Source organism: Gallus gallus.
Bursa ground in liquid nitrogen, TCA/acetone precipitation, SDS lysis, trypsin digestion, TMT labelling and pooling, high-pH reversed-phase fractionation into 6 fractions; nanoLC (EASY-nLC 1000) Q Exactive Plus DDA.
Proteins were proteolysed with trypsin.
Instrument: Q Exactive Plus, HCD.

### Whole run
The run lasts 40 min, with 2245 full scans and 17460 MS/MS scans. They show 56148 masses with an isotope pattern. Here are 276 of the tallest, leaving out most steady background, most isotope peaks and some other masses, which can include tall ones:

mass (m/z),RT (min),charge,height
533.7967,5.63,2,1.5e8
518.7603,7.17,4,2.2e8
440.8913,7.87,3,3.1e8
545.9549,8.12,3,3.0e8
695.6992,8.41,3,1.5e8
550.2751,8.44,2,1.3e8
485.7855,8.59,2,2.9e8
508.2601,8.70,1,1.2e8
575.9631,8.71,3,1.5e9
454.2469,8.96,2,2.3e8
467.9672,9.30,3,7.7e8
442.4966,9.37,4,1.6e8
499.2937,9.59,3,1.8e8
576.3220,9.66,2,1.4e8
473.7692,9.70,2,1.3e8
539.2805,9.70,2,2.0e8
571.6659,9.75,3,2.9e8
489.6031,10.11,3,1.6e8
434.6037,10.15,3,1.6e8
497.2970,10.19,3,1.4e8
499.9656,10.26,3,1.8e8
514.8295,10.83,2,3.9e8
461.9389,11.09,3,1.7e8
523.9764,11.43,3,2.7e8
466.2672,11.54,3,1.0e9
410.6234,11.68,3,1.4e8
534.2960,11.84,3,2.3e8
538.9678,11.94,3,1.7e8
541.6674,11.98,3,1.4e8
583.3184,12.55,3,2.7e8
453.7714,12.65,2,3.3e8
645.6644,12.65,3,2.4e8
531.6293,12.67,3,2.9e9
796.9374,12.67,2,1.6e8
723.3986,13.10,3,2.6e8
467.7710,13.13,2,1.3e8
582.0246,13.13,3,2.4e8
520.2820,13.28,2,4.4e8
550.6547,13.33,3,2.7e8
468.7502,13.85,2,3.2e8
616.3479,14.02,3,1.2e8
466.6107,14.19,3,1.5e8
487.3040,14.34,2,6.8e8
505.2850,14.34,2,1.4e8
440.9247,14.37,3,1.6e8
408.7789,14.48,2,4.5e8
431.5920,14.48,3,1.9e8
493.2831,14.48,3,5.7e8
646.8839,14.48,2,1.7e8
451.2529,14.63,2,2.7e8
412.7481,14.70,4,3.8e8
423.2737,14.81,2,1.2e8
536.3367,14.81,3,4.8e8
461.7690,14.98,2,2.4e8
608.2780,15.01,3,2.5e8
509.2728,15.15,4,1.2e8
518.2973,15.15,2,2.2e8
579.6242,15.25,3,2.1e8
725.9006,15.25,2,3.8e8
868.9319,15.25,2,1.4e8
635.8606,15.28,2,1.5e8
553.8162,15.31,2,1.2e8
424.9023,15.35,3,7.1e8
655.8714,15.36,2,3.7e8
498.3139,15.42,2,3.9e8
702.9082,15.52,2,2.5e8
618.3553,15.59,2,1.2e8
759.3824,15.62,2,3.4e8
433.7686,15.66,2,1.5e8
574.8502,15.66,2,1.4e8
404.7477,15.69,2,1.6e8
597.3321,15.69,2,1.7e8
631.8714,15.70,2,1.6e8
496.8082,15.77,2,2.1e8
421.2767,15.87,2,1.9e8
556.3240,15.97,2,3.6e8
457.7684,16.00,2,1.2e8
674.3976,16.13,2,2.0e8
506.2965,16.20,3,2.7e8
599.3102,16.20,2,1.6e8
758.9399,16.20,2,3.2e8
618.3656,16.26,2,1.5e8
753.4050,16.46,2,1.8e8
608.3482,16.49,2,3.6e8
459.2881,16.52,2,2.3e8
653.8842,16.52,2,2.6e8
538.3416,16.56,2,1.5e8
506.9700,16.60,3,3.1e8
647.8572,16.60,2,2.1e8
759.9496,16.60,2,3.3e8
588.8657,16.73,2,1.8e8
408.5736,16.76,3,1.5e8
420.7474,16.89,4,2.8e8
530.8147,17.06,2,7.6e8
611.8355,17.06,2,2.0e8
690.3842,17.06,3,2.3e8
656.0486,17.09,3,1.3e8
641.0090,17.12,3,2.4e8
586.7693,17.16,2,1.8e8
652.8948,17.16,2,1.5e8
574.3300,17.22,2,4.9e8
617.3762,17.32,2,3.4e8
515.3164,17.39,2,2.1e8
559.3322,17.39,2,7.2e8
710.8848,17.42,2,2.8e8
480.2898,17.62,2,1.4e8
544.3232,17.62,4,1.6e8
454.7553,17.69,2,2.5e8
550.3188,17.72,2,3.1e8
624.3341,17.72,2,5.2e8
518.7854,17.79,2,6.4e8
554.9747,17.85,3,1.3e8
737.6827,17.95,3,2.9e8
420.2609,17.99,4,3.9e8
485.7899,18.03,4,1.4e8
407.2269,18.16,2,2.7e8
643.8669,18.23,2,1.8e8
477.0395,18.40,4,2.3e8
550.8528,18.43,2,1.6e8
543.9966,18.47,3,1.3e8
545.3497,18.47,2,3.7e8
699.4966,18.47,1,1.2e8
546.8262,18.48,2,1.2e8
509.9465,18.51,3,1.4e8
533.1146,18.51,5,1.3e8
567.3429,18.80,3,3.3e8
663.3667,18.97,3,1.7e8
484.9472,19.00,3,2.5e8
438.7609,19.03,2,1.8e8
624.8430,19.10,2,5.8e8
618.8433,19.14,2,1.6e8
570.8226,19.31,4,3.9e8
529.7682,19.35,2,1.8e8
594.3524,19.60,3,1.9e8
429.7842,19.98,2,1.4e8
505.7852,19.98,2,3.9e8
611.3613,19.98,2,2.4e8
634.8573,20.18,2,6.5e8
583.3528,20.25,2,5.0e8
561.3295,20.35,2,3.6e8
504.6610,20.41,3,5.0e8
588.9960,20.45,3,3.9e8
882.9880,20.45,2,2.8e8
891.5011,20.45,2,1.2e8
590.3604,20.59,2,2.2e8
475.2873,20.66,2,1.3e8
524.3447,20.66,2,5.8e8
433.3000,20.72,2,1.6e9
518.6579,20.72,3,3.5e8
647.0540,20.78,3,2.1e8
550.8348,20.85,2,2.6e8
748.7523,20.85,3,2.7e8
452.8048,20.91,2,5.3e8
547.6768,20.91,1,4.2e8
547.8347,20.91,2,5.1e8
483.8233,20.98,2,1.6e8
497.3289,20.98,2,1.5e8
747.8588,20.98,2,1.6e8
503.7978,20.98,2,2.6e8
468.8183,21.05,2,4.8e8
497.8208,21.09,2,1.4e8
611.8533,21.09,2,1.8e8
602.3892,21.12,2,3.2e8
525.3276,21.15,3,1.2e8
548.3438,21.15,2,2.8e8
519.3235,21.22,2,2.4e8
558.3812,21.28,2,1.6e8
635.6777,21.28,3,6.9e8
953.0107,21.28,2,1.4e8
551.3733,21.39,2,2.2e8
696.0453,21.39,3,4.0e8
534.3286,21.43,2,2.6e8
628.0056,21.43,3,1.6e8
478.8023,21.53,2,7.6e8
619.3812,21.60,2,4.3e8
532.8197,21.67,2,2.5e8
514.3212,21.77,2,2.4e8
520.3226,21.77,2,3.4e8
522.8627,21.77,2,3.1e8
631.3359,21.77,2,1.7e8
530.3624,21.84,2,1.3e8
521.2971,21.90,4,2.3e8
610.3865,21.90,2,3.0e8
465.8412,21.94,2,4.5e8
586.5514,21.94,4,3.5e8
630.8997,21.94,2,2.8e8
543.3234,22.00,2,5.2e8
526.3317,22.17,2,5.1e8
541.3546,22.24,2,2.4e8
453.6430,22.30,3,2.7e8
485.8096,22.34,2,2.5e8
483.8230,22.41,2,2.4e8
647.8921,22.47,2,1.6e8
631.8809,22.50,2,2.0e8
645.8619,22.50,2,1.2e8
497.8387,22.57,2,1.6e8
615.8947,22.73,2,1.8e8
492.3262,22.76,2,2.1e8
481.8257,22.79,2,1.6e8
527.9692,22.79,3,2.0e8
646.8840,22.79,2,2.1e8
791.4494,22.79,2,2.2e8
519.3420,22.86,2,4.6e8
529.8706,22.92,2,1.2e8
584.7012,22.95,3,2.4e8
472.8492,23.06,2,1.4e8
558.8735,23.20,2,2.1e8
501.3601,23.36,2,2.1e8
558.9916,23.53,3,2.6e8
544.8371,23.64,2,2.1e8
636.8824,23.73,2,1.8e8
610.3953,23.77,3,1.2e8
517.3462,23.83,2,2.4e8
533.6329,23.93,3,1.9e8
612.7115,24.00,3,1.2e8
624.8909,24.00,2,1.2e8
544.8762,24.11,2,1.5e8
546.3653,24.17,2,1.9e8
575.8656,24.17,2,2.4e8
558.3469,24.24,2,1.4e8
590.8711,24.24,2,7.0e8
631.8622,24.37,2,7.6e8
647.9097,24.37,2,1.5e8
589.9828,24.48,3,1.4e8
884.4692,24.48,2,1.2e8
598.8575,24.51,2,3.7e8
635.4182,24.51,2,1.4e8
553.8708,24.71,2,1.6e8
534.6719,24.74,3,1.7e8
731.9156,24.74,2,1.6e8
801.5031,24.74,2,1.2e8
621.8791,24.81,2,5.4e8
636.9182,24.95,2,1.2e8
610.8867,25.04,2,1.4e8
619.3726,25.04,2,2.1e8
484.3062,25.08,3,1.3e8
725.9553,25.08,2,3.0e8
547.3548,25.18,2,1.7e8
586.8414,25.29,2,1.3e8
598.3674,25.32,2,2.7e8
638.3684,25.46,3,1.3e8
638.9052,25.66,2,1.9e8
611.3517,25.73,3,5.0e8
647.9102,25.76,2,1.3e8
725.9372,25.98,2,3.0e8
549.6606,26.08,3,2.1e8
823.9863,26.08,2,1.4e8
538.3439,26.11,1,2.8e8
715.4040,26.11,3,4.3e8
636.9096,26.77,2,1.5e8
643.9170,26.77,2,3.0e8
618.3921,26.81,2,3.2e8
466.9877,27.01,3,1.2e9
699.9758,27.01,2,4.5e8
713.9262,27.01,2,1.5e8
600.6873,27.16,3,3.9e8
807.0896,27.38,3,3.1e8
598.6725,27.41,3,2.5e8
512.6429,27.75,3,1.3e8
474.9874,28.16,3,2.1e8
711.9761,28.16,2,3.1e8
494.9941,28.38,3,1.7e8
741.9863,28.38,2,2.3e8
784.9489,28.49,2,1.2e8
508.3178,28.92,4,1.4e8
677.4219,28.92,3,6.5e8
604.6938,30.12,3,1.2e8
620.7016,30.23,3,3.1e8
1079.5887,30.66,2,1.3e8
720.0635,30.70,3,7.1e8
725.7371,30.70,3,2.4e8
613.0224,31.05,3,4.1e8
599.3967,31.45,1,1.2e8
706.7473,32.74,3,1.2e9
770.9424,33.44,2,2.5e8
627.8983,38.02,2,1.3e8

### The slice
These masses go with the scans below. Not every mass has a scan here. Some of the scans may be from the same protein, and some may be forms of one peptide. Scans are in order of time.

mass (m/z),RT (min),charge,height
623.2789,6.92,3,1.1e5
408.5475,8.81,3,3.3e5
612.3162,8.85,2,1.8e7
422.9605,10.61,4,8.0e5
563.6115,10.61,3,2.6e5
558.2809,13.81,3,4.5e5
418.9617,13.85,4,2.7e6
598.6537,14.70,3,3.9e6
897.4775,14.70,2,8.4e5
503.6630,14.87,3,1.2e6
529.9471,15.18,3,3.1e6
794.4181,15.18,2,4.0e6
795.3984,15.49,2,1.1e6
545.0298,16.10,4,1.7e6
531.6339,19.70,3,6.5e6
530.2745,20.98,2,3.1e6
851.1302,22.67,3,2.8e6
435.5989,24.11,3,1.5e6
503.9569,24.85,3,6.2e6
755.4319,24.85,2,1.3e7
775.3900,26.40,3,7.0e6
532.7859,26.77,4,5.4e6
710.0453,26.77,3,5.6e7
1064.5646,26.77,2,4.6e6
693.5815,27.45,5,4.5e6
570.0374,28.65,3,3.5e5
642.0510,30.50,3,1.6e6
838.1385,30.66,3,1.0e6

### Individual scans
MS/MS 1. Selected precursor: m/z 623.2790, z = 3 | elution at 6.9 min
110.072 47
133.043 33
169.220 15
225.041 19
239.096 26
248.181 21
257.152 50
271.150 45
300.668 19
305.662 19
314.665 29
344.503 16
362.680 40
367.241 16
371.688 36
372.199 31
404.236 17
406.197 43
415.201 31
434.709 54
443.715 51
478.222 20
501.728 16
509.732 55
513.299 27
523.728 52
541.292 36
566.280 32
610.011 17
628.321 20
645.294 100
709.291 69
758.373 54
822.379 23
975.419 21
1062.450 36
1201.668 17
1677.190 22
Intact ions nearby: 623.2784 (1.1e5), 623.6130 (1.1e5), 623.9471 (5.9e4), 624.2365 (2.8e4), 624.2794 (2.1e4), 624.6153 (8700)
Candidate: [TMT6plex]-SSHSNSGC[Carbamidomethyl]IGTDM[Oxidation]NR
Estimated probability: 99%
Close rivals: none close
From: Carboxypeptidase B2 (CPB2, A0A8V0XLF4)
Peak labels:
- immonium H, 110.072
- immonium C(cam), 133.043
- b3(2+), 271.150
- b4-H2O(2+), 305.662
- b4(2+), 314.665
- b5-H2O(2+), 362.680
- b5(2+), 371.688
- y3-CH4SO, 372.199
- b2, 404.236
- b6-H2O(2+), 406.197
- b6(2+), 415.201
- b7-H2O(2+), 434.709
- b7(2+), 443.715
- a3, 513.299
- b8(2+), 523.728
- b3, 541.292
- b4, 628.321
- y6-CH4SO, 645.294
- y6, 709.291
- y7-CH4SO, 758.373
- y7, 822.379

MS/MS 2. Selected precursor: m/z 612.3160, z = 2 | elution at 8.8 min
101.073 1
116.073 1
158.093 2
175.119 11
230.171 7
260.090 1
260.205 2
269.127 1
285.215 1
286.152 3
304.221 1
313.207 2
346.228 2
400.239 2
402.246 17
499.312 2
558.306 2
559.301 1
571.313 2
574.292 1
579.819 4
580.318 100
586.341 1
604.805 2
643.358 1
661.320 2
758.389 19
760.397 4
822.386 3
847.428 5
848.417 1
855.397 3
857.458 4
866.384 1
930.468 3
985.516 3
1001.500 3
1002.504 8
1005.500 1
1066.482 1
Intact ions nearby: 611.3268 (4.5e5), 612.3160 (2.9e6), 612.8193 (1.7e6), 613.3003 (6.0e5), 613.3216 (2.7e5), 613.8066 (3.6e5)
Candidate: [TMT6plex]-M[Oxidation]SVSGDVQR
Estimated probability: 99%
Close rivals: none close
From: Catalase (CAT, A0A8V0ZVL2)
Peak labels:
- y1-NH3, 158.093
- y1, 175.119
- intact tag, 230.171
- internal-SGD, 260.090
- y2-NH3, 286.152
- b2-CH4SO, 400.239
- y3, 402.246
- b3-CH4SO, 499.312
- y5, 574.292
- precursor-CH4SO(2+), 580.318
- b4-CH4SO, 586.341
- b5-CH4SO, 643.358
- y6, 661.320
- b6-CH4SO, 758.389
- y7, 760.397
- b6, 822.386
- y8, 847.428
- b7-CH4SO, 857.458
- b8-CH4SO, 985.516

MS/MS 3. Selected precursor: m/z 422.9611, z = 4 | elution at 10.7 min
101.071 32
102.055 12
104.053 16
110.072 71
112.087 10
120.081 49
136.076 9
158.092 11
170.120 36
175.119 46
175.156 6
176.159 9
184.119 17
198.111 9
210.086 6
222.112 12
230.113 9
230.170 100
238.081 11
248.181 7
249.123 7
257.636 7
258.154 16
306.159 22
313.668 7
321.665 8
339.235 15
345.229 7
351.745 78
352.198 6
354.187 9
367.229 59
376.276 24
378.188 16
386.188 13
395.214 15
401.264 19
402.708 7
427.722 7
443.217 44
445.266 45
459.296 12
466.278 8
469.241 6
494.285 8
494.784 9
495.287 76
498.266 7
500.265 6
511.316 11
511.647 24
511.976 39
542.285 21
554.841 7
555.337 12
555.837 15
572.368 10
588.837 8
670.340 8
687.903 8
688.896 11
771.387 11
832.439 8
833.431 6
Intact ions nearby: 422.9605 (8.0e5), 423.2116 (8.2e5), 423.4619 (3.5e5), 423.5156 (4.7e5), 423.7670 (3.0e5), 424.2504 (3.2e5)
Candidate: [TMT6plex]-HM[Oxidation]QEFTQVHMR
Estimated probability: 99%
Close rivals: none close
From: TNF receptor-associated factor (TRAF6, A0A090I469)
Peak labels:
- immonium Q, 101.071
- immonium E, 102.055
- immonium M, 104.053
- immonium H, 110.072
- immonium R-NH3, 112.087
- immonium F, 120.081
- y1-NH3, 158.092
- y1, 175.119
- b1(2+), 184.119
- y3(2+), 222.112
- intact tag, 230.170
- b2(2+), 257.636
- y2, 306.159
- b3(2+), 321.665
- a1, 339.235
- b1, 367.229
- b4(2+), 386.188
- y3, 443.217
- y4, 542.285
- y5, 670.340
- y6, 771.387

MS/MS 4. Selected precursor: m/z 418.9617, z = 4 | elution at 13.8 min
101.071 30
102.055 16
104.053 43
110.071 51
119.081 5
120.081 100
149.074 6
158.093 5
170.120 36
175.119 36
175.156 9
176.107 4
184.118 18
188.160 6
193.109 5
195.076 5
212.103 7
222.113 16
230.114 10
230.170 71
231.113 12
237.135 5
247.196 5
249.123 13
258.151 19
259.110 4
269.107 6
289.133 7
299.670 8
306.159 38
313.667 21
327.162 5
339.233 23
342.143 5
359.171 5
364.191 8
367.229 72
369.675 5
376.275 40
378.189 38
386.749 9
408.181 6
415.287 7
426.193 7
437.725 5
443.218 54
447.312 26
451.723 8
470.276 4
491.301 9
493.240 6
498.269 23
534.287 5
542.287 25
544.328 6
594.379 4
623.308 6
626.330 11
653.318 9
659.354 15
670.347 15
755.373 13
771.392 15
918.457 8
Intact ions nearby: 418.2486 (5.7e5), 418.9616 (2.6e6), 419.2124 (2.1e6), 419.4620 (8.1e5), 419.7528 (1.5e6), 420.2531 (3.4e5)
Relative to scan 3, the neutral mass is about 16.00 Da lighter. Shared peaks include that scan's b1(2+), y1, y2, y3, y3(2+), y4, y5 and y6. Moved by the same mass, divided by the ion's charge: that scan's b3(2+) to 313.667, b4(2+) to 378.189.
Candidate: [TMT6plex]-HMQEFTQVHMR
Estimated probability: 99%
Close rivals: none close
From: TNF receptor-associated factor (TRAF6, A0A090I469)
Peak labels:
- immonium Q, 101.071
- immonium E, 102.055
- immonium M, 104.053
- immonium H, 110.071
- immonium F, 120.081
- y1-NH3, 158.093
- y1, 175.119
- b1(2+), 184.118
- internal-TQ-H2O, 212.103
- y3(2+), 222.113
- internal-TQ, 230.114
- intact tag, 230.170
- internal-FT-H2O, 231.113
- internal-VH, 237.135
- internal-FT, 249.123
- internal-HM, 269.107
- y2-NH3, 289.133
- y2, 306.159
- b3(2+), 313.667
- y5-NH3(2+), 327.162
- a1, 339.233
- b1, 367.229
- b4-NH3(2+), 369.675
- b4(2+), 378.189
- y3-NH3, 426.193
- y3, 443.218
- b5(2+), 451.723
- a2, 470.276
- b6-H2O(2+), 493.240
- b2, 498.269
- y4, 542.287
- b3, 626.330
- y5-NH3, 653.318
- y5, 670.347
- b4, 755.373
- y6, 771.392
- y7, 918.457

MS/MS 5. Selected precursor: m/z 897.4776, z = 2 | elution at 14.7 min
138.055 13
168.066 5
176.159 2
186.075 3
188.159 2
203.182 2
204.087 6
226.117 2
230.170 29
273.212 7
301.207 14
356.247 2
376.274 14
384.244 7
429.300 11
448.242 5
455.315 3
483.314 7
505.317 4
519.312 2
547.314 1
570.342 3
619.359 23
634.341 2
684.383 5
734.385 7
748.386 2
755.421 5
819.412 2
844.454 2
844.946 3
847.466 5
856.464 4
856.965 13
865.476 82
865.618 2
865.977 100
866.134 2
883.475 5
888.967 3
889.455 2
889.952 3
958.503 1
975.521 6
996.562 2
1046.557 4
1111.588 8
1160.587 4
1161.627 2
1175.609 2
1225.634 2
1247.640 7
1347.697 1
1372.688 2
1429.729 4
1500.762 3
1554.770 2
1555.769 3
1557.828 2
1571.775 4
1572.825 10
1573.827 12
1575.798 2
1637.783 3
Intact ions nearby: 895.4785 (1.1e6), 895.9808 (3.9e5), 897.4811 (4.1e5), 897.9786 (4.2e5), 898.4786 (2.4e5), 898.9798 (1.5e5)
Candidate: [TMT6plex]-AM[Oxidation]VSNAQLDNEK[TMT6plex]
Estimated probability: 99%
Close rivals: none close
From: LRR binding FLII interacting protein 1 (LRRFIP1, A0A8V0YDF0)
Peak labels:
- intact tag, 230.170
- a1, 273.212
- b1, 301.207
- y1, 376.274
- b2-CH4SO, 384.244
- b2, 448.242
- b3-CH4SO, 483.314
- y2, 505.317
- a3, 519.312
- b3, 547.314
- b4-CH4SO, 570.342
- y3, 619.359
- b4, 634.341
- b5-CH4SO, 684.383
- y4, 734.385
- b5, 748.386
- b6-CH4SO, 755.421
- b6, 819.412
- y5, 847.466
- precursor-CH4SO(2+), 865.476
- precursor-CH4SO(2+) iso1, 865.977
- b7-CH4SO, 883.475
- precursor-NH3(2+), 888.967
- y6-NH3, 958.503
- y6, 975.521
- b8-CH4SO, 996.562
- y7, 1046.557
- b9-CH4SO, 1111.588
- b10-CH4SO, 1225.634
- y9, 1247.640

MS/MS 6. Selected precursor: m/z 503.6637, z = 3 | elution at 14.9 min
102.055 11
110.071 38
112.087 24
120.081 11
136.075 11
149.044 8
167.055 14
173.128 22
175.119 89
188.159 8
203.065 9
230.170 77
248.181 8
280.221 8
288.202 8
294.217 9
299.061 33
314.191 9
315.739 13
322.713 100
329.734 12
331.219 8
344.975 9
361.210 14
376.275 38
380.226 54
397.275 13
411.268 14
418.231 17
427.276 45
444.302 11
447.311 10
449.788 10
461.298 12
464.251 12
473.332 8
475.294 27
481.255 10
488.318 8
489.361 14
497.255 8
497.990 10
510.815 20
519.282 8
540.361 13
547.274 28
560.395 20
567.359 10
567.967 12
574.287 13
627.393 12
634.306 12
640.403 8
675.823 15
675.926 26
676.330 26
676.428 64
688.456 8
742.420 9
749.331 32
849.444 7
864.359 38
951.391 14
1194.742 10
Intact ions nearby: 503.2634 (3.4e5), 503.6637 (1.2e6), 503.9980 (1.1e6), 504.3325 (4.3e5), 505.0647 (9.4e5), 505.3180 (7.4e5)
Candidate: [TMT6plex]-K[TMT6plex]AYQAIK[TMT6plex]
Estimated probability: 85%
Close rivals: [TMT6plex]-K[TMT6plex]YAQAIK[TMT6plex] (prob. 15%)
From: Ribosomal protein L7 like 1 (RPL7L1, A0A8V0XLL0)
Peak labels for the leading candidate:
- immonium Y, 136.075
- intact tag, 230.170
- b1(2+), 294.217
- b2(2+), 329.734
- y1, 376.275
- b3(2+), 411.268
- b4(2+), 475.294
- y2, 489.361
- precursor-NH3(3+), 497.990
- b5(2+), 510.815
- y3, 560.395
- b6(2+), 567.359
- y4, 688.456

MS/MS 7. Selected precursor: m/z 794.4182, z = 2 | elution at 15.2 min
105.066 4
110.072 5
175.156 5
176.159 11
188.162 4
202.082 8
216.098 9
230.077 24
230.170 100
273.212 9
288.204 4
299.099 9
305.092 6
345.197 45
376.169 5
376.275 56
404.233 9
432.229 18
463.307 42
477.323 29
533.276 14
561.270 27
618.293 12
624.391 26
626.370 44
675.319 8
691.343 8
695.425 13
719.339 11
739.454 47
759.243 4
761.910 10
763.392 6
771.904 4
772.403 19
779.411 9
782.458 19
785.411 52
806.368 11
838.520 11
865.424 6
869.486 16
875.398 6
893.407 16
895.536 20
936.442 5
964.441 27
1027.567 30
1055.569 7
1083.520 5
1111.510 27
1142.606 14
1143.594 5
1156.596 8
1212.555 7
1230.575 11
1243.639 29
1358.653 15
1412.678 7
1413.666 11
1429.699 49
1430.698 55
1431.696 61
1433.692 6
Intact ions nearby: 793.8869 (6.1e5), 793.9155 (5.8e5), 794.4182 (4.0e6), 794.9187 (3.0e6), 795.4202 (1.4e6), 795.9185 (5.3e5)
Candidate: [TMT6plex]-DSEGTSSAFTK[TMT6plex]
Estimated probability: 99%
Close rivals: none close
From: Macrophage-expressed gene 1 protein (MPEG1, A0A8V1A5A2)
Peak labels:
- intact tag, 230.170
- b1, 345.197
- y1, 376.275
- a2, 404.233
- b2, 432.229
- y2, 477.323
- a3, 533.276
- b3, 561.270
- b4, 618.293
- y3, 624.391
- a5, 691.343
- y4, 695.425
- b5, 719.339
- y5, 782.458
- precursor-H2O(2+), 785.411
- b6, 806.368
- y6, 869.486
- b7-H2O, 875.398
- b7, 893.407
- a8, 936.442
- b8, 964.441
- y8, 1027.567
- a9, 1083.520
- b9, 1111.510
- y9, 1156.596
- b10, 1212.555
- y10, 1243.639

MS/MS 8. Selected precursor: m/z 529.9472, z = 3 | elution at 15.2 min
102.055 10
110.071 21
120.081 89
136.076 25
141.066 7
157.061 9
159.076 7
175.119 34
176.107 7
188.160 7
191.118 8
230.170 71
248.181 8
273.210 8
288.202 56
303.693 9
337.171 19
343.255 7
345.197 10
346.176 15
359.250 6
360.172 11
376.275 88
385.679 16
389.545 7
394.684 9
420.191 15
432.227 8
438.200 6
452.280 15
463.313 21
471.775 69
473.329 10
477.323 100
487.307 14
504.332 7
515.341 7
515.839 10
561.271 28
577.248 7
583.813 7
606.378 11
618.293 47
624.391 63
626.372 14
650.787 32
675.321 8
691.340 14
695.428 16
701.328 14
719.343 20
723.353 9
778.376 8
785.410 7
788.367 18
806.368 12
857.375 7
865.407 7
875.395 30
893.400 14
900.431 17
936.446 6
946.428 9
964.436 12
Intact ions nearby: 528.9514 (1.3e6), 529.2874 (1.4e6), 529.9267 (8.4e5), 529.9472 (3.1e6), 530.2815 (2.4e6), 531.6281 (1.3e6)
The same neutral mass as scan 7, in a different charge state and at about the same time. Shared peaks include that scan's b5, b6, b7, b8, y1, y2, y3 and y4.
Candidate: [TMT6plex]-DSEGTSSAFTK[TMT6plex]
Estimated probability: 99%
Close rivals: none close
From: Macrophage-expressed gene 1 protein (MPEG1, A0A8V1A5A2)
Peak labels:
- immonium E, 102.055
- immonium F, 120.081
- internal-GT-H2O, 141.066
- internal-GT, 159.076
- intact tag, 230.170
- y3-H2O(2+), 303.693
- b1, 345.197
- y1-NH3, 359.250
- y1, 376.275
- b2, 432.227
- y2, 477.323
- b3, 561.271
- y3-H2O, 606.378
- b4, 618.293
- y3, 624.391
- y4, 695.428
- b5-H2O, 701.328
- b5, 719.343
- a6, 778.376
- b6-H2O, 788.367
- b6, 806.368
- a7, 865.407
- b7-H2O, 875.395
- b7, 893.400
- a8, 936.446
- b8-H2O, 946.428
- b8, 964.436

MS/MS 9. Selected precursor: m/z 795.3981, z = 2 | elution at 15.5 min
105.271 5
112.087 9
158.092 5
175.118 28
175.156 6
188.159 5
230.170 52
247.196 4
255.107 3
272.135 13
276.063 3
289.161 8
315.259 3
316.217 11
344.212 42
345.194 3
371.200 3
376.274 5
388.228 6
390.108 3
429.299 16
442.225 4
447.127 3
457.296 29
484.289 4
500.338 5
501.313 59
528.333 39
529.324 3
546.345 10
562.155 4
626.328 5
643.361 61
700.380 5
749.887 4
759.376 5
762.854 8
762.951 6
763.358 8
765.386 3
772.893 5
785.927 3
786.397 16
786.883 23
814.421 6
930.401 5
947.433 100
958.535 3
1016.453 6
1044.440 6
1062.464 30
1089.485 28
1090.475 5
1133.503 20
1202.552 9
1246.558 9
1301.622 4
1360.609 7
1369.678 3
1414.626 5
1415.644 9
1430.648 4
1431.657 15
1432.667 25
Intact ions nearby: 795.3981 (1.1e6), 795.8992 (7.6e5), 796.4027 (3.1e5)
Candidate: [TMT6plex]-NLAN[Deamidated]GNC[Carbamidomethyl]DLVNR
Estimated probability: 99%
Close rivals: none close
From: Endoribonuclease Dicer (DICER1, Q25BN1)
Peak labels:
- immonium R-NH3, 112.087
- y1-NH3, 158.092
- y1, 175.118
- intact tag, 230.170
- y2-NH3, 272.135
- internal-C[Carbamidomethyl]D, 276.063
- y2, 289.161
- a1, 316.217
- b1, 344.212
- y3-NH3, 371.200
- y3, 388.228
- internal-NC[Carbamidomethyl]D, 390.108
- a2, 429.299
- internal-DLVN, 442.225
- internal-N[Deamidated]GNC[Carbamidomethyl], 447.127
- b2, 457.296
- y4-NH3, 484.289
- a3, 500.338
- y4, 501.313
- b3, 528.333
- b4-NH3, 626.328
- b4, 643.361
- b5, 700.380
- precursor-H2O(2+), 786.397
- precursor-NH3(2+), 786.883
- b6, 814.421
- y8-NH3, 930.401
- y8, 947.433
- y9-H2O, 1044.440
- y9, 1062.464
- b8, 1089.485
- y10, 1133.503
- b9, 1202.552
- b10, 1301.622

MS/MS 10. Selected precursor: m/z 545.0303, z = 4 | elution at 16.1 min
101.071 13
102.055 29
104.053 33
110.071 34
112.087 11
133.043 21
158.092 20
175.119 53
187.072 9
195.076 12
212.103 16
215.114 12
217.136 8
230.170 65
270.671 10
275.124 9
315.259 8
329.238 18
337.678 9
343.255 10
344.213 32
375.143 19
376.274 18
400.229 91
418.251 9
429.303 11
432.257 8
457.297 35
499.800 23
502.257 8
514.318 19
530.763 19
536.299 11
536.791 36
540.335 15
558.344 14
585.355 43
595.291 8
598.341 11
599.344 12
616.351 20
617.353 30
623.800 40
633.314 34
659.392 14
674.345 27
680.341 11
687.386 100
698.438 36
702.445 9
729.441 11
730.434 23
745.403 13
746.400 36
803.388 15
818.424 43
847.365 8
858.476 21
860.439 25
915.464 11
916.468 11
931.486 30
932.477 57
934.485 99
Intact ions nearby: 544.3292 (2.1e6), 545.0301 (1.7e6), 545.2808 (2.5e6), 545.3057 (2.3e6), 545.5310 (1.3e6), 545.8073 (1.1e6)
Candidate: [TMT6plex]-VQTEMLGEGSLEHHPGAR
Estimated probability: 99%
Close rivals: none close
From: Polyamine-transporting ATPase 13A2 (ATP13A2, A0A8V0ZEA6)
Peak labels:
- immonium Q, 101.071
- immonium E, 102.055
- immonium M, 104.053
- immonium H, 110.071
- immonium R-NH3, 112.087
- y1-NH3, 158.092
- y1, 175.119
- intact tag, 230.170
- b1, 329.238
- y6(2+), 337.678
- y4, 400.229
- a2, 429.303
- b2, 457.297
- y9(2+), 502.257
- y10(2+), 530.763
- b3-H2O, 540.335
- b3, 558.344
- y11(2+), 595.291
- y12(2+), 623.800
- a4, 659.392
- y6, 674.345
- y13(2+), 680.341
- b4, 687.386
- y7, 803.388
- b5, 818.424
- y8, 916.468
Likely co-fragmented peptide: [TMT6plex]-NLGALC[Carbamidomethyl]GR/2 at m/z 545.31, with b3 514.318, b4 585.355, y6 633.314, b5 698.438, y7 746.400

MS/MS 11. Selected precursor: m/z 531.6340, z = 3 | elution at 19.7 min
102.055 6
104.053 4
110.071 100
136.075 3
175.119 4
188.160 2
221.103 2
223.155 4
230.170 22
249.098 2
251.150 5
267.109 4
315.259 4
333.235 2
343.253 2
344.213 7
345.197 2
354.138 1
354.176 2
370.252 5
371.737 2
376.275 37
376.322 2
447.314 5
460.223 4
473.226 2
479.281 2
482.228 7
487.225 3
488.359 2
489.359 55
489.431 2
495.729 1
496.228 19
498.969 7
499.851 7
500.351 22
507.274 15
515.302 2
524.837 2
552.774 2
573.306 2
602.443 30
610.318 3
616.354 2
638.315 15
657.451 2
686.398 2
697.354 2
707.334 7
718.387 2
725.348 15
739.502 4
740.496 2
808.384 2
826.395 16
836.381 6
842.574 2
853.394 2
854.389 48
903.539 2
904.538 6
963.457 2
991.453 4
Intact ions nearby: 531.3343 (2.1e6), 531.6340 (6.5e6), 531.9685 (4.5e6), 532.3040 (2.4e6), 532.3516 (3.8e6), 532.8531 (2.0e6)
Candidate: [TMT6plex]-NYMSEHLLK[TMT6plex]
Estimated probability: 99%
Close rivals: none close
From: Serine/threonine-protein kinase PLK (RCJMB04_20p15, Q5ZJ36)
Peak labels:
- immonium E, 102.055
- immonium M, 104.053
- immonium H, 110.071
- immonium Y, 136.075
- internal-HL-CO, 223.155
- intact tag, 230.170
- internal-EH-H2O, 249.098
- internal-HL, 251.150
- internal-EH, 267.109
- b1, 344.213
- internal-SEH, 354.138
- y4(2+), 370.252
- y1, 376.275
- a2, 479.281
- b6-H2O(2+), 487.225
- y2, 489.359
- b6(2+), 496.228
- b2, 507.274
- b7(2+), 552.774
- y3, 602.443
- a3, 610.318
- b3, 638.315
- a4, 697.354
- b4-H2O, 707.334
- b4, 725.348
- y4, 739.502
- a5, 826.395
- b5-H2O, 836.381
- b5, 854.389
- a6, 963.457
- b6, 991.453

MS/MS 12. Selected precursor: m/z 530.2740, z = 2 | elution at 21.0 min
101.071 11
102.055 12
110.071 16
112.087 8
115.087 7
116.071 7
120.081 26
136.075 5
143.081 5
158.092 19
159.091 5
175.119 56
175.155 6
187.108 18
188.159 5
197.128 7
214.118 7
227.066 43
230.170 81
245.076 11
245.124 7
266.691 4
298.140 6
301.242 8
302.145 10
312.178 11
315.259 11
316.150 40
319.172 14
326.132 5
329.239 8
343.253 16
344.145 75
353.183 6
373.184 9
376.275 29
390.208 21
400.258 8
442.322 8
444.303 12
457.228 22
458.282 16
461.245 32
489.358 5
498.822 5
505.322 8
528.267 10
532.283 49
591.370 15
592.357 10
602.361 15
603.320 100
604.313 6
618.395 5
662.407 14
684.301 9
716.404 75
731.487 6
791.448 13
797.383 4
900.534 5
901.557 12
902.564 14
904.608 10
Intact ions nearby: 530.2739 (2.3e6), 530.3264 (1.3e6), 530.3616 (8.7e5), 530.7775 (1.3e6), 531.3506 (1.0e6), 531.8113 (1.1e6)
Candidate: [Acetyl]-SDVLAAAAGSR
Estimated probability: 99%
Close rivals: none close
From: Transmembrane p24 trafficking protein family member 8 (TMED8, A0A8V0XG32)
Peak labels:
- a1, 102.055
- immonium R-NH3, 112.087
- internal-AA-CO, 115.087
- internal-AA, 143.081
- y1-NH3, 158.092
- y1, 175.119
- internal-AAA, 214.118
- b2-H2O, 227.066
- b2, 245.076
- y2-NH3, 245.124
- y3-NH3, 302.145
- a3, 316.150
- y3, 319.172
- b3-H2O, 326.132
- b3, 344.145
- y4-NH3, 373.184
- y4, 390.208
- b4, 457.228
- y5, 461.245
- b5, 528.267
- y6, 532.283
- y7, 603.320
- y8, 716.404

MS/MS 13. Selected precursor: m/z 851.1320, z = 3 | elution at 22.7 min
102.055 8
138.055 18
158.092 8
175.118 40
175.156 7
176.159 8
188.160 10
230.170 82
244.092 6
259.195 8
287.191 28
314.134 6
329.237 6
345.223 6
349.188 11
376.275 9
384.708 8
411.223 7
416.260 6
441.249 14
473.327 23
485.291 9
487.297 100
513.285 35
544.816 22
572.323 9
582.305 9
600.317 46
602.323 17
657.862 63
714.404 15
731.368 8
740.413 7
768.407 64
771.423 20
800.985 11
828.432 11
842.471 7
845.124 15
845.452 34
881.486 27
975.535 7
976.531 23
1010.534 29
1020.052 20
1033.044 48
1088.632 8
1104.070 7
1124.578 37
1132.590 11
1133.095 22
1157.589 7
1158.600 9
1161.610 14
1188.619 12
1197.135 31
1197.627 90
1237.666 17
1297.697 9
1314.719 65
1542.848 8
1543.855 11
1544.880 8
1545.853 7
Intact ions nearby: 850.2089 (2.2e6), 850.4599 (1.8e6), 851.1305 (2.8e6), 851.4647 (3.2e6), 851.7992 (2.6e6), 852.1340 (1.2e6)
Candidate: [TMT6plex]-GPESPALENLPEK[TMT6plex]EDAAGLR
Estimated probability: 99%
Close rivals: none close
From: Serine/threonine-protein kinase PLK (RCJMB04_20p15, Q5ZJ36)
Peak labels:
- immonium E, 102.055
- y1-NH3, 158.092
- y1, 175.118
- intact tag, 230.170
- internal-EN, 244.092
- a1, 259.195
- b1, 287.191
- internal-PES, 314.134
- y3, 345.223
- internal-PALE, 411.223
- y4, 416.260
- a3, 485.291
- y5, 487.297
- b3, 513.285
- y8(2+), 544.816
- a4, 572.323
- b4-H2O, 582.305
- b4, 600.317
- y6, 602.323
- y10(2+), 657.862
- y11(2+), 714.404
- y7, 731.368
- a6, 740.413
- b6, 768.407
- y12(2+), 771.423
- internal-PEK[TMT6plex]ED, 828.432
- precursor-H2O(3+), 845.124
- precursor-NH3(3+), 845.452
- b7, 881.486
- b14(2+), 975.535
- y16(2+), 976.531
- b8, 1010.534
- y17(2+), 1020.052
- b15(2+), 1033.044
- y8, 1088.632
- b17(2+), 1104.070
- b9, 1124.578
- b18(2+), 1132.590
- y19(2+), 1133.095
- b10, 1237.666
- y10-NH3, 1297.697
- y10, 1314.719

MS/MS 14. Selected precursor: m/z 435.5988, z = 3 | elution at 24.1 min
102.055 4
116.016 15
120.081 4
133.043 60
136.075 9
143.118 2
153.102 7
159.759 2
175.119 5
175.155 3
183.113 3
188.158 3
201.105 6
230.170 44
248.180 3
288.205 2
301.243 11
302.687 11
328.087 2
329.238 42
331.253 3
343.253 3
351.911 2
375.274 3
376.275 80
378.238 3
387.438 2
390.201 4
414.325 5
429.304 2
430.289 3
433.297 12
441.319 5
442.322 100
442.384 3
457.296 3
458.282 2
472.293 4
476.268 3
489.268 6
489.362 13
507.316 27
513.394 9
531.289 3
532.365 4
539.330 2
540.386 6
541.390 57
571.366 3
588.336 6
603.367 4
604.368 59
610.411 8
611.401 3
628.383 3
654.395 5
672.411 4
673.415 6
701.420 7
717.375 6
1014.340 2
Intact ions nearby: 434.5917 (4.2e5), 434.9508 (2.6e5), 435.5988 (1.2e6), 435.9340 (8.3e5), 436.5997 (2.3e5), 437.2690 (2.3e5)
Candidate: [TMT6plex]-VLVC[Carbamidomethyl]PMK[TMT6plex]
Estimated probability: 98%
Close rivals: none close
From: Retinoblastoma-binding protein 5 (RBBP5, Q5ZLX3)
Peak labels:
- immonium C(cam), 133.043
- intact tag, 230.170
- a1, 301.243
- y3(2+), 302.687
- b1, 329.238
- y1, 376.275
- a2, 414.325
- b2, 442.322
- y2, 507.316
- a3, 513.394
- b3, 541.390
- y3, 604.368
- b4, 701.420

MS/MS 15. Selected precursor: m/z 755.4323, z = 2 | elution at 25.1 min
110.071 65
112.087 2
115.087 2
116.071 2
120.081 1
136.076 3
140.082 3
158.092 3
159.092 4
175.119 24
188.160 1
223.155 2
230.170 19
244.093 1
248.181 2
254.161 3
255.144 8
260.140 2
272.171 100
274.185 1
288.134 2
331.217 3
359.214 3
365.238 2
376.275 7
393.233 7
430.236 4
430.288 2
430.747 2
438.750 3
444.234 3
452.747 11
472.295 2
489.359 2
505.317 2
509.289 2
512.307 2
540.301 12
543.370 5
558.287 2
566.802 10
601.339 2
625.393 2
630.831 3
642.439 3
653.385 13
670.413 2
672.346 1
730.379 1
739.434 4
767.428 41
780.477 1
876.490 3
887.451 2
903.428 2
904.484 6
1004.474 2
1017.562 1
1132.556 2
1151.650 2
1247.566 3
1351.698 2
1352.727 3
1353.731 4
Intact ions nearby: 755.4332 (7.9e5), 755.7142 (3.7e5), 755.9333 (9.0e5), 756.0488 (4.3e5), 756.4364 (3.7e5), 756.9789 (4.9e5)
Candidate: [TMT6plex]-ELEESGFLK[TMT6plex]
Estimated probability: 90%
Close rivals: none close
From: L-gulonate 3-dehydrogenase (CRYL1, A0A8V0XPP8)
Peak labels:
- immonium F, 120.081
- intact tag, 230.170
- a1, 331.217
- b1, 359.214
- y1, 376.275
- b2, 472.295
- y2, 489.359
- b3, 601.339
- b4, 730.379
- y5, 780.477
- y8, 1151.650
Likely co-fragmented peptide: [TMT6plex]-YFLNHIDQTTTWQDPR/3 at m/z 755.38, with y1 175.119, y2 272.171, b2 540.301, b3 653.385, b4 767.428, y7 903.428, b5 904.484, y8 1004.474, y10 1247.566

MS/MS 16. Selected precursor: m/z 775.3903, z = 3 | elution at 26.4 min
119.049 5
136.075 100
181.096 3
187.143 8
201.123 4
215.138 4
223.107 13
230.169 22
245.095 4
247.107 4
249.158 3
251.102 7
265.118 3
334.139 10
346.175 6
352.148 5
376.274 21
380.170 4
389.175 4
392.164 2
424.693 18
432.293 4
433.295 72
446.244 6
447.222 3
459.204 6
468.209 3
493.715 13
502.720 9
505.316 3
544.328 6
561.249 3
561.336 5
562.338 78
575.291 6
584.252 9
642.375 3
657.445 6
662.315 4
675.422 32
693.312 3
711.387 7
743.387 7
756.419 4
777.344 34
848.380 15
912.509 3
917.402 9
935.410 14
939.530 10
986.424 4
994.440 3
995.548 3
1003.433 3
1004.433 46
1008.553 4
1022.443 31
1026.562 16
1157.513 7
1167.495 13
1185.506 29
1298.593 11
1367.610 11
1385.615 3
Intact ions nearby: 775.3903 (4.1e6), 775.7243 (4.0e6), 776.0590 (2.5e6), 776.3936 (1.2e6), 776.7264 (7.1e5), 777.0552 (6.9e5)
Candidate: [TMT6plex]-TDESDASSYISYTIEGK[TMT6plex]
Estimated probability: 99%
Close rivals: none close
From: Basigin (BSG, P17790)
Peak labels:
- immonium Y, 136.075
- internal-TI-CO, 187.143
- internal-IS, 201.123
- internal-TI, 215.138
- internal-SY-CO, 223.107
- intact tag, 230.169
- internal-YT-H2O, 247.107
- internal-SY, 251.102
- internal-YT, 265.118
- internal-SYT-H2O, 334.139
- internal-SYT, 352.148
- y1, 376.274
- y2, 433.295
- b2, 446.244
- y3-H2O, 544.328
- y3, 562.338
- b3, 575.291
- b4, 662.315
- y4, 675.422
- b5, 777.344
- b6, 848.380
- b7-H2O, 917.402
- b7, 935.410
- y6, 939.530
- b8-H2O, 1004.433
- y7-H2O, 1008.553
- b8, 1022.443
- y7, 1026.562
- a9, 1157.513
- b9-H2O, 1167.495
- b9, 1185.506
- b10, 1298.593
- b11-H2O, 1367.610
- b11, 1385.615

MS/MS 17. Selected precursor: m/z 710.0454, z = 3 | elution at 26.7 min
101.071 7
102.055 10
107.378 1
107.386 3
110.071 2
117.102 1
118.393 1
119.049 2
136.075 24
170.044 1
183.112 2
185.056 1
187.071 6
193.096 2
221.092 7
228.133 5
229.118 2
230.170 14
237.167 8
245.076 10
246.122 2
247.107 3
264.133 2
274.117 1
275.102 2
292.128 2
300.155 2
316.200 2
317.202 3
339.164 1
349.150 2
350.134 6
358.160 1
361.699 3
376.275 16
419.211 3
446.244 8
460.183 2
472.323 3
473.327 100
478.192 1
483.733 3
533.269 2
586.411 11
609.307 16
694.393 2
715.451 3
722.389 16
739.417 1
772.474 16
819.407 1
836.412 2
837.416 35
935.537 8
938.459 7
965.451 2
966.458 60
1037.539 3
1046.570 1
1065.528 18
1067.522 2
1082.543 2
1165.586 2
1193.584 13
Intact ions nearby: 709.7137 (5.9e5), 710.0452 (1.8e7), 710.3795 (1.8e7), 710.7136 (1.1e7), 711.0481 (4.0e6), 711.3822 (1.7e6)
Candidate: [TMT6plex]-SEYLDEVQYGELPK[TMT6plex]
Estimated probability: 99%
Close rivals: none close
From: Nuclear calmodulin-binding protein (URP, Q9YHD2)
Peak labels:
- immonium Q, 101.071
- immonium E, 102.055
- immonium Y, 136.075
- internal-GE, 187.071
- internal-YG-CO, 193.096
- internal-YG, 221.092
- internal-VQ, 228.133
- internal-LD, 229.118
- intact tag, 230.170
- y2(2+), 237.167
- internal-DE, 245.076
- internal-QY-CO, 264.133
- internal-QY, 292.128
- internal-GEL, 300.155
- b1, 317.202
- internal-QYG, 349.150
- internal-YGE, 350.134
- internal-LDE, 358.160
- y1, 376.275
- b2, 446.244
- y2, 473.327
- internal-QYGE, 478.192
- y3, 586.411
- b3, 609.307
- a4, 694.393
- y4, 715.451
- b4, 722.389
- y5, 772.474
- b5-H2O, 819.407
- b5, 837.416
- y6, 935.537
- a6, 938.459
- b6, 966.458
- a7, 1037.539
- y7-NH3, 1046.570
- b7, 1065.528
- a8, 1165.586
- b8, 1193.584

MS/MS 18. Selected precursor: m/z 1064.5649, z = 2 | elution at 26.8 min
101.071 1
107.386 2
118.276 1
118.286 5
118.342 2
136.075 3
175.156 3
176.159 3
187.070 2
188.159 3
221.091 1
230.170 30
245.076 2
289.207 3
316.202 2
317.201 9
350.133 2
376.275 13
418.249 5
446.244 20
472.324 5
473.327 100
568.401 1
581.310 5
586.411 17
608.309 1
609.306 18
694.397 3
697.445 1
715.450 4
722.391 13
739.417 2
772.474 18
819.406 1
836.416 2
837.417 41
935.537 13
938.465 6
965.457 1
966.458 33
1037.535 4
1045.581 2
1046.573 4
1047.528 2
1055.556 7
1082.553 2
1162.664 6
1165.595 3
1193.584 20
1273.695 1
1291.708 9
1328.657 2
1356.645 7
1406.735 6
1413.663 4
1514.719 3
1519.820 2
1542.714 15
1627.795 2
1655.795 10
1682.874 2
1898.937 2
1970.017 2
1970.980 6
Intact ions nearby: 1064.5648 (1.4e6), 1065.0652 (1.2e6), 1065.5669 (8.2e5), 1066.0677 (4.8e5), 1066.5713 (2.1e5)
Same neutral mass as scan 17, at another charge and at about the same time. The peaks in common include that scan's b6, b8, y1, y2, y3, y4, y5 and y6.
Candidate: [TMT6plex]-SEYLDEVQYGELPK[TMT6plex]
Estimated probability: 99%
Close rivals: none close
From: Nuclear calmodulin-binding protein (URP, Q9YHD2)
Peak labels:
- immonium Q, 101.071
- immonium Y, 136.075
- internal-GE, 187.070
- internal-YG, 221.091
- intact tag, 230.170
- internal-DE, 245.076
- a1, 289.207
- b1, 317.201
- internal-YGE, 350.133
- y1, 376.275
- a2, 418.249
- b2, 446.244
- y2, 473.327
- y3-H2O, 568.401
- a3, 581.310
- y3, 586.411
- b3, 609.306
- a4, 694.397
- y4-H2O, 697.445
- y4, 715.450
- b4, 722.391
- y5, 772.474
- b5-H2O, 819.406
- b5, 837.417
- y6, 935.537
- a6, 938.465
- b6, 966.458
- y7-H2O, 1045.581
- y7-NH3, 1046.573
- precursor-H2O(2+), 1055.556
- y8, 1162.664
- a8, 1165.595
- b8, 1193.584
- y9-H2O, 1273.695
- y9, 1291.708
- a9, 1328.657
- b9, 1356.645
- y10, 1406.735
- b10, 1413.663
- a11, 1514.719
- y11, 1519.820
- b11, 1542.714
- a12, 1627.795
- b12, 1655.795
- y12, 1682.874

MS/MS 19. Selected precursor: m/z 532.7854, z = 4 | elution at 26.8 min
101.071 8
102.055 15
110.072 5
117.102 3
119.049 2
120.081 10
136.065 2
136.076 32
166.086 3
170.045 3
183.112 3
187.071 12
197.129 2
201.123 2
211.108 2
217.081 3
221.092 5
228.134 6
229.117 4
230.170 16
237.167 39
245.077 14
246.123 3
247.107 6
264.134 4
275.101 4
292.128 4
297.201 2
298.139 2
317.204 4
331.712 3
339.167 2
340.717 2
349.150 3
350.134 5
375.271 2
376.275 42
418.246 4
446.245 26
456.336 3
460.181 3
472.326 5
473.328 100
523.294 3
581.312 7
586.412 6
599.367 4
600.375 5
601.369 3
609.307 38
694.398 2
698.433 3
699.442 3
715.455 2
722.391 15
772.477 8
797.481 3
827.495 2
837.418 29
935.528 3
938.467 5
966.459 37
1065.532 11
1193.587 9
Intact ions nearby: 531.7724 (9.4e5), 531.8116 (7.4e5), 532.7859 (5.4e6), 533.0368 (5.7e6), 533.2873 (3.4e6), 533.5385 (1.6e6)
The same neutral mass as scan 17, in a different charge state and at about the same time. The peaks in common include scan 17's b7, b8, y1, y2, y2(2+), y3, y4 and y5.
Candidate: [TMT6plex]-SEYLDEVQYGELPK[TMT6plex]
Estimated probability: 99%
Close rivals: none close
From: Nuclear calmodulin-binding protein (URP, Q9YHD2)
Peak labels:
- immonium Q, 101.071
- immonium E, 102.055
- immonium Y, 136.076
- internal-GE, 187.071
- internal-LD-CO, 201.123
- internal-DE-CO, 217.081
- internal-YG, 221.092
- internal-VQ, 228.134
- internal-LD, 229.117
- intact tag, 230.170
- y2(2+), 237.167
- internal-DE, 245.077
- internal-QY-CO, 264.134
- internal-QY, 292.128
- b1, 317.204
- internal-QYG, 349.150
- internal-YGE, 350.134
- y1, 376.275
- a2, 418.246
- b2, 446.245
- y2, 473.328
- y7-H2O(2+), 523.294
- a3, 581.312
- y3, 586.412
- b3, 609.307
- a4, 694.398
- y4-NH3, 698.433
- y4, 715.455
- b4, 722.391
- y5, 772.477
- b5, 837.418
- a6, 938.467
- b6, 966.459
- b7, 1065.532
- b8, 1193.587

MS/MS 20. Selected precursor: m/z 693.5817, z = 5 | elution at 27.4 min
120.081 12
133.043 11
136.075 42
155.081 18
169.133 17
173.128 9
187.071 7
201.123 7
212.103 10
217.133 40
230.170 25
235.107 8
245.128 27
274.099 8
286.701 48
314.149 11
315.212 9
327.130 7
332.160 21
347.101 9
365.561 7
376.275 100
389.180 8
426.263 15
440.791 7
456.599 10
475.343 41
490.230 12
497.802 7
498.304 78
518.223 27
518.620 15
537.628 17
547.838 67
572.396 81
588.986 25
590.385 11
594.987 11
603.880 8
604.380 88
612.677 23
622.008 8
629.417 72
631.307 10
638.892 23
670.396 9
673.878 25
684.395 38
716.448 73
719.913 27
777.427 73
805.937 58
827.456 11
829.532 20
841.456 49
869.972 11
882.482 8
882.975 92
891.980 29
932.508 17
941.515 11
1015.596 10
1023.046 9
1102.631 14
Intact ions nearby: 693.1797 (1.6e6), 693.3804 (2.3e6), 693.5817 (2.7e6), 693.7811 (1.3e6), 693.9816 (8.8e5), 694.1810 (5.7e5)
Candidate: [TMT6plex]-HK[TMT6plex]GVDVIC[Carbamidomethyl]ADGATVYAPFSGELSGPVK[TMT6plex] selected as M+2
Estimated probability: 99%
Close rivals: none close
From: Myeloid protein 1 (MIM1, P08940)
Peak labels:
- immonium F, 120.081
- immonium C(cam), 133.043
- immonium Y, 136.075
- internal-GP, 155.081
- internal-TV-CO, 173.128
- internal-AD, 187.071
- internal-TV, 201.123
- internal-PF-CO, 217.133
- intact tag, 230.170
- internal-YA, 235.107
- internal-PF, 245.128
- y3(2+), 286.701
- y4(2+), 315.212
- internal-YAP, 332.160
- internal-C[Carbamidomethyl]AD, 347.101
- b6(3+), 365.561
- y1, 376.275
- internal-PFSG, 389.180
- b4(2+), 440.791
- b8(3+), 456.599
- y2, 475.343
- b5(2+), 498.304
- internal-PFSGE, 518.223
- b10(3+), 518.620
- b11(3+), 537.628
- b6(2+), 547.838
- y3, 572.396
- b13(3+), 594.987
- b7(2+), 604.380
- y4, 629.417
- internal-PFSGEL, 631.307
- y11(2+), 673.878
- b8(2+), 684.395
- y5, 716.448
- b9(2+), 719.913
- b10(2+), 777.427
- b11(2+), 805.937
- y6, 829.532
- b12(2+), 841.456
- b13-H2O(2+), 882.975
- b13(2+), 891.980
- b14-H2O(2+), 932.508
- b14(2+), 941.515
- y8, 1015.596
- b15(2+), 1023.046
- y9, 1102.631

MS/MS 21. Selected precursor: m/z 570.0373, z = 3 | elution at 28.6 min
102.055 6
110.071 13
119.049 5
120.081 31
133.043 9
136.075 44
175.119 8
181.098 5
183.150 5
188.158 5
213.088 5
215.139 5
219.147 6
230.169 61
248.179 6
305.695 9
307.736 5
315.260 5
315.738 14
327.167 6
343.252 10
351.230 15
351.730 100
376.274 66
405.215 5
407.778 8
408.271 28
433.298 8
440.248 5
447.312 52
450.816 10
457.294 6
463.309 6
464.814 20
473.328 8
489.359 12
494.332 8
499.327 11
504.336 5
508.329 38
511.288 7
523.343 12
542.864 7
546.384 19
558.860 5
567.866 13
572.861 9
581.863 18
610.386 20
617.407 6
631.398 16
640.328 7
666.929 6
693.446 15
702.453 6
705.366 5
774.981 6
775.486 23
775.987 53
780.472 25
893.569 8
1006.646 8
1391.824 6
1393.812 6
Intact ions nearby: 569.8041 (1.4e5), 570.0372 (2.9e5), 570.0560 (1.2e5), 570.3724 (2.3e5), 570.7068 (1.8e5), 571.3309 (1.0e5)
Candidate: [TMT6plex]-K[TMT6plex]DILSFVAK[TMT6plex]
Estimated probability: 99%
Close rivals: none close
From: NSE3 homolog, SMC5-SMC6 complex component (NSMCE3, A0A8V0X2V8)
Peak labels:
- immonium F, 120.081
- intact tag, 230.169
- b2(2+), 351.730
- y1, 376.274
- internal-SFVA, 405.215
- b3(2+), 408.271
- y2, 447.312
- b4(2+), 464.814
- b5-H2O(2+), 499.327
- b5(2+), 508.329
- y3, 546.384
- b6-H2O(2+), 572.861
- b6(2+), 581.863
- b7(2+), 631.398
- y4, 693.446
- b2, 702.453
- y5, 780.472
- y6, 893.569
- y7, 1006.646

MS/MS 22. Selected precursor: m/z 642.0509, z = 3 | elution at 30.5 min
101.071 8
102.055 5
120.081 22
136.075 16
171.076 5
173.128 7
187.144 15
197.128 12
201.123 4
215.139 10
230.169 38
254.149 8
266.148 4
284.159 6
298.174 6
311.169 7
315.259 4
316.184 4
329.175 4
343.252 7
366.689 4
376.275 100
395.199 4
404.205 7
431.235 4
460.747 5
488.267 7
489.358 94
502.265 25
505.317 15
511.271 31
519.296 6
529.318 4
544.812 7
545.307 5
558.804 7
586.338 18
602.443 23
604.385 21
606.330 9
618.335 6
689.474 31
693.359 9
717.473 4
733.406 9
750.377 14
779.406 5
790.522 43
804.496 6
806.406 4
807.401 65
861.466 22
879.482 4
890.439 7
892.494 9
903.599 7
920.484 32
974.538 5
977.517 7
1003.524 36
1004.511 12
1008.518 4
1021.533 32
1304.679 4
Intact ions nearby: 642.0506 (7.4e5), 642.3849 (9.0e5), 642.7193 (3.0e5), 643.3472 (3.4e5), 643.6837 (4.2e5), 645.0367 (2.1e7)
Candidate: [TMT6plex]-TTSSSGGLTITSLLK[TMT6plex]
Estimated probability: 99%
Close rivals: none close
From: Vacuolar protein sorting-associated protein 53 homolog (VPS53, Q5ZLD7)
Peak labels:
- internal-SL-CO, 173.128
- internal-LT-CO, 187.144
- internal-LT-H2O, 197.128
- internal-SL, 201.123
- internal-LT, 215.139
- intact tag, 230.169
- internal-TIT-H2O, 298.174
- internal-TIT, 316.184
- y1, 376.275
- y2, 489.358
- b3, 519.296
- y3, 602.443
- b4, 606.330
- y4, 689.474
- b5, 693.359
- b6, 750.377
- a7, 779.406
- y5, 790.522
- b7, 807.401
- a8, 892.494
- y6, 903.599
- b8, 920.484
- b9-H2O, 1003.524
- b9, 1021.533
- b12-H2O, 1304.679

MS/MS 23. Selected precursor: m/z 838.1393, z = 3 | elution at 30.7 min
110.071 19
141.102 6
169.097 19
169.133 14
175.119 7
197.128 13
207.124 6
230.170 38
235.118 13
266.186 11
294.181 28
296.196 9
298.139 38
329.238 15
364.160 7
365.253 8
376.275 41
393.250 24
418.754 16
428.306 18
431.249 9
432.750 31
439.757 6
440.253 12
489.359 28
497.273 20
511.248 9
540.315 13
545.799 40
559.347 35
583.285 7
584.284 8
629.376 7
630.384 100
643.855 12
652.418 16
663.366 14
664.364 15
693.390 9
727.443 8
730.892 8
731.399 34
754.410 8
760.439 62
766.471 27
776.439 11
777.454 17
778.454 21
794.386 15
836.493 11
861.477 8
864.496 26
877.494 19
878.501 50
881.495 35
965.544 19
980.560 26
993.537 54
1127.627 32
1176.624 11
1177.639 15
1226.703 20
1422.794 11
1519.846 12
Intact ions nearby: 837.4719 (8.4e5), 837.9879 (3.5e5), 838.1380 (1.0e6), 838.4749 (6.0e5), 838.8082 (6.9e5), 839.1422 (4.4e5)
Candidate: [TMT6plex]-VVMAPHEPPVVFVDNYIK[TMT6plex]
Estimated probability: 99%
Close rivals: none close
From: Vacuolar protein sorting-associated protein 53 homolog (VPS53, Q5ZLD7)
Peak labels:
- immonium H, 110.071
- internal-AP-CO, 141.102
- internal-AP, 169.097
- internal-PV-CO, 169.133
- internal-PV, 197.128
- internal-PH-CO, 207.124
- intact tag, 230.170
- internal-PH, 235.118
- internal-PPV, 294.181
- internal-PVV, 296.196
- b1, 329.238
- internal-PHE, 364.160
- y1, 376.275
- internal-PPVV, 393.250
- b2, 428.306
- b6(2+), 432.750
- y2, 489.359
- b7(2+), 497.273
- internal-PPVVF, 540.315
- b8(2+), 545.799
- b3, 559.347
- b4, 630.384
- b10(2+), 643.855
- y3, 652.418
- b11(2+), 693.390
- b5, 727.443
- y11(2+), 760.439
- y4, 766.471
- b6, 864.496
- y5, 881.495
- a7, 965.544
- y6, 980.560
- b7, 993.537
- y7, 1127.627
- y8, 1226.703

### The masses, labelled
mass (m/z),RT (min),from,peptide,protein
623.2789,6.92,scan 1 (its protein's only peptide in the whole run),[TMT6plex]-SSHSNSGC[Carbamidomethyl]IGTDM[Oxidation]NR,CPB2 (rests on one peptide)
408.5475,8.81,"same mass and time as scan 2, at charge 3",[TMT6plex]-M[Oxidation]SVSGDVQR,CAT
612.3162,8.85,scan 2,[TMT6plex]-M[Oxidation]SVSGDVQR,CAT
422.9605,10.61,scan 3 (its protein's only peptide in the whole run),[TMT6plex]-HM[Oxidation]QEFTQVHMR,TRAF6 (rests on one peptide)
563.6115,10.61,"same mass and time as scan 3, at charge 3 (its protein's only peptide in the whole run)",[TMT6plex]-HM[Oxidation]QEFTQVHMR,TRAF6 (rests on one peptide)
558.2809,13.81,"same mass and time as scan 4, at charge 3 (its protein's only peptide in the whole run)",[TMT6plex]-HMQEFTQVHMR,TRAF6 (rests on one peptide)
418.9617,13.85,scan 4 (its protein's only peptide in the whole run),[TMT6plex]-HMQEFTQVHMR,TRAF6 (rests on one peptide)
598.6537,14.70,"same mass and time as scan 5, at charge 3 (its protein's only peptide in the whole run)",[TMT6plex]-AM[Oxidation]VSNAQLDNEK[TMT6plex],LRRFIP1 (rests on one peptide)
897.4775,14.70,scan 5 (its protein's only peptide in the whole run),[TMT6plex]-AM[Oxidation]VSNAQLDNEK[TMT6plex],LRRFIP1 (rests on one peptide)
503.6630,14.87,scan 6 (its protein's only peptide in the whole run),[TMT6plex]-K[TMT6plex]AYQAIK[TMT6plex],RPL7L1 (rests on one peptide)
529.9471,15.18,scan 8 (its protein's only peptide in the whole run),[TMT6plex]-DSEGTSSAFTK[TMT6plex],MPEG1 (rests on one peptide)
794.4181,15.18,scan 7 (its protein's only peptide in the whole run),[TMT6plex]-DSEGTSSAFTK[TMT6plex],MPEG1 (rests on one peptide)
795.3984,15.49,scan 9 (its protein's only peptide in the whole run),[TMT6plex]-NLAN[Deamidated]GNC[Carbamidomethyl]DLVNR,DICER1 (rests on one peptide)
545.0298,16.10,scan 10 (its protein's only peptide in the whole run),[TMT6plex]-VQTEMLGEGSLEHHPGAR,ATP13A2 (rests on one peptide)
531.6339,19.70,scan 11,[TMT6plex]-NYMSEHLLK[TMT6plex],Serine/threonine-protein kinase PLK (Q5ZJ36)
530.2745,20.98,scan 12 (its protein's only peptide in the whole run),[Acetyl]-SDVLAAAAGSR,TMED8 (rests on one peptide)
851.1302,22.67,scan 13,[TMT6plex]-GPESPALENLPEK[TMT6plex]EDAAGLR,Serine/threonine-protein kinase PLK (Q5ZJ36)
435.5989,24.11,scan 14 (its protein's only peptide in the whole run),[TMT6plex]-VLVC[Carbamidomethyl]PMK[TMT6plex],RBBP5 (rests on one peptide)
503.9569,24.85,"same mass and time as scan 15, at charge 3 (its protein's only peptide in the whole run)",[TMT6plex]-ELEESGFLK[TMT6plex],CRYL1 (rests on one peptide)
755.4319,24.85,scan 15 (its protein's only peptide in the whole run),[TMT6plex]-ELEESGFLK[TMT6plex],CRYL1 (rests on one peptide)
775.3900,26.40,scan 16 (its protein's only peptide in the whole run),[TMT6plex]-TDESDASSYISYTIEGK[TMT6plex],BSG (rests on one peptide)
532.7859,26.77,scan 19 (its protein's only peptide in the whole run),[TMT6plex]-SEYLDEVQYGELPK[TMT6plex],URP (rests on one peptide)
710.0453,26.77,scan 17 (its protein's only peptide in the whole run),[TMT6plex]-SEYLDEVQYGELPK[TMT6plex],URP (rests on one peptide)
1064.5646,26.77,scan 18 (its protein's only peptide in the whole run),[TMT6plex]-SEYLDEVQYGELPK[TMT6plex],URP (rests on one peptide)
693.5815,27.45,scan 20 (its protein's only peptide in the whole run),[TMT6plex]-HK[TMT6plex]GVDVIC[Carbamidomethyl]ADGATVYAPFSGELSGPVK[TMT6plex] selected as M+2,MIM1 (rests on one peptide)
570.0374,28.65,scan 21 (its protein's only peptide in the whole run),[TMT6plex]-K[TMT6plex]DILSFVAK[TMT6plex],NSMCE3 (rests on one peptide)
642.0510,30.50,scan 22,[TMT6plex]-TTSSSGGLTITSLLK[TMT6plex],VPS53
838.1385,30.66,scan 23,[TMT6plex]-VVMAPHEPPVVFVDNYIK[TMT6plex],VPS53

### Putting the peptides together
- Scans 11 and 13: 2 peptides of Serine/threonine-protein kinase PLK (RCJMB04_20p15, Q5ZJ36). These scans cover residues 336-355 and 475-483 of its 595 residues.
- Scans 22 and 23: 2 peptides of Vacuolar protein sorting-associated protein 53 homolog (VPS53, Q5ZLD7). These scans cover residues 519-533 and 741-758 of its 831 residues.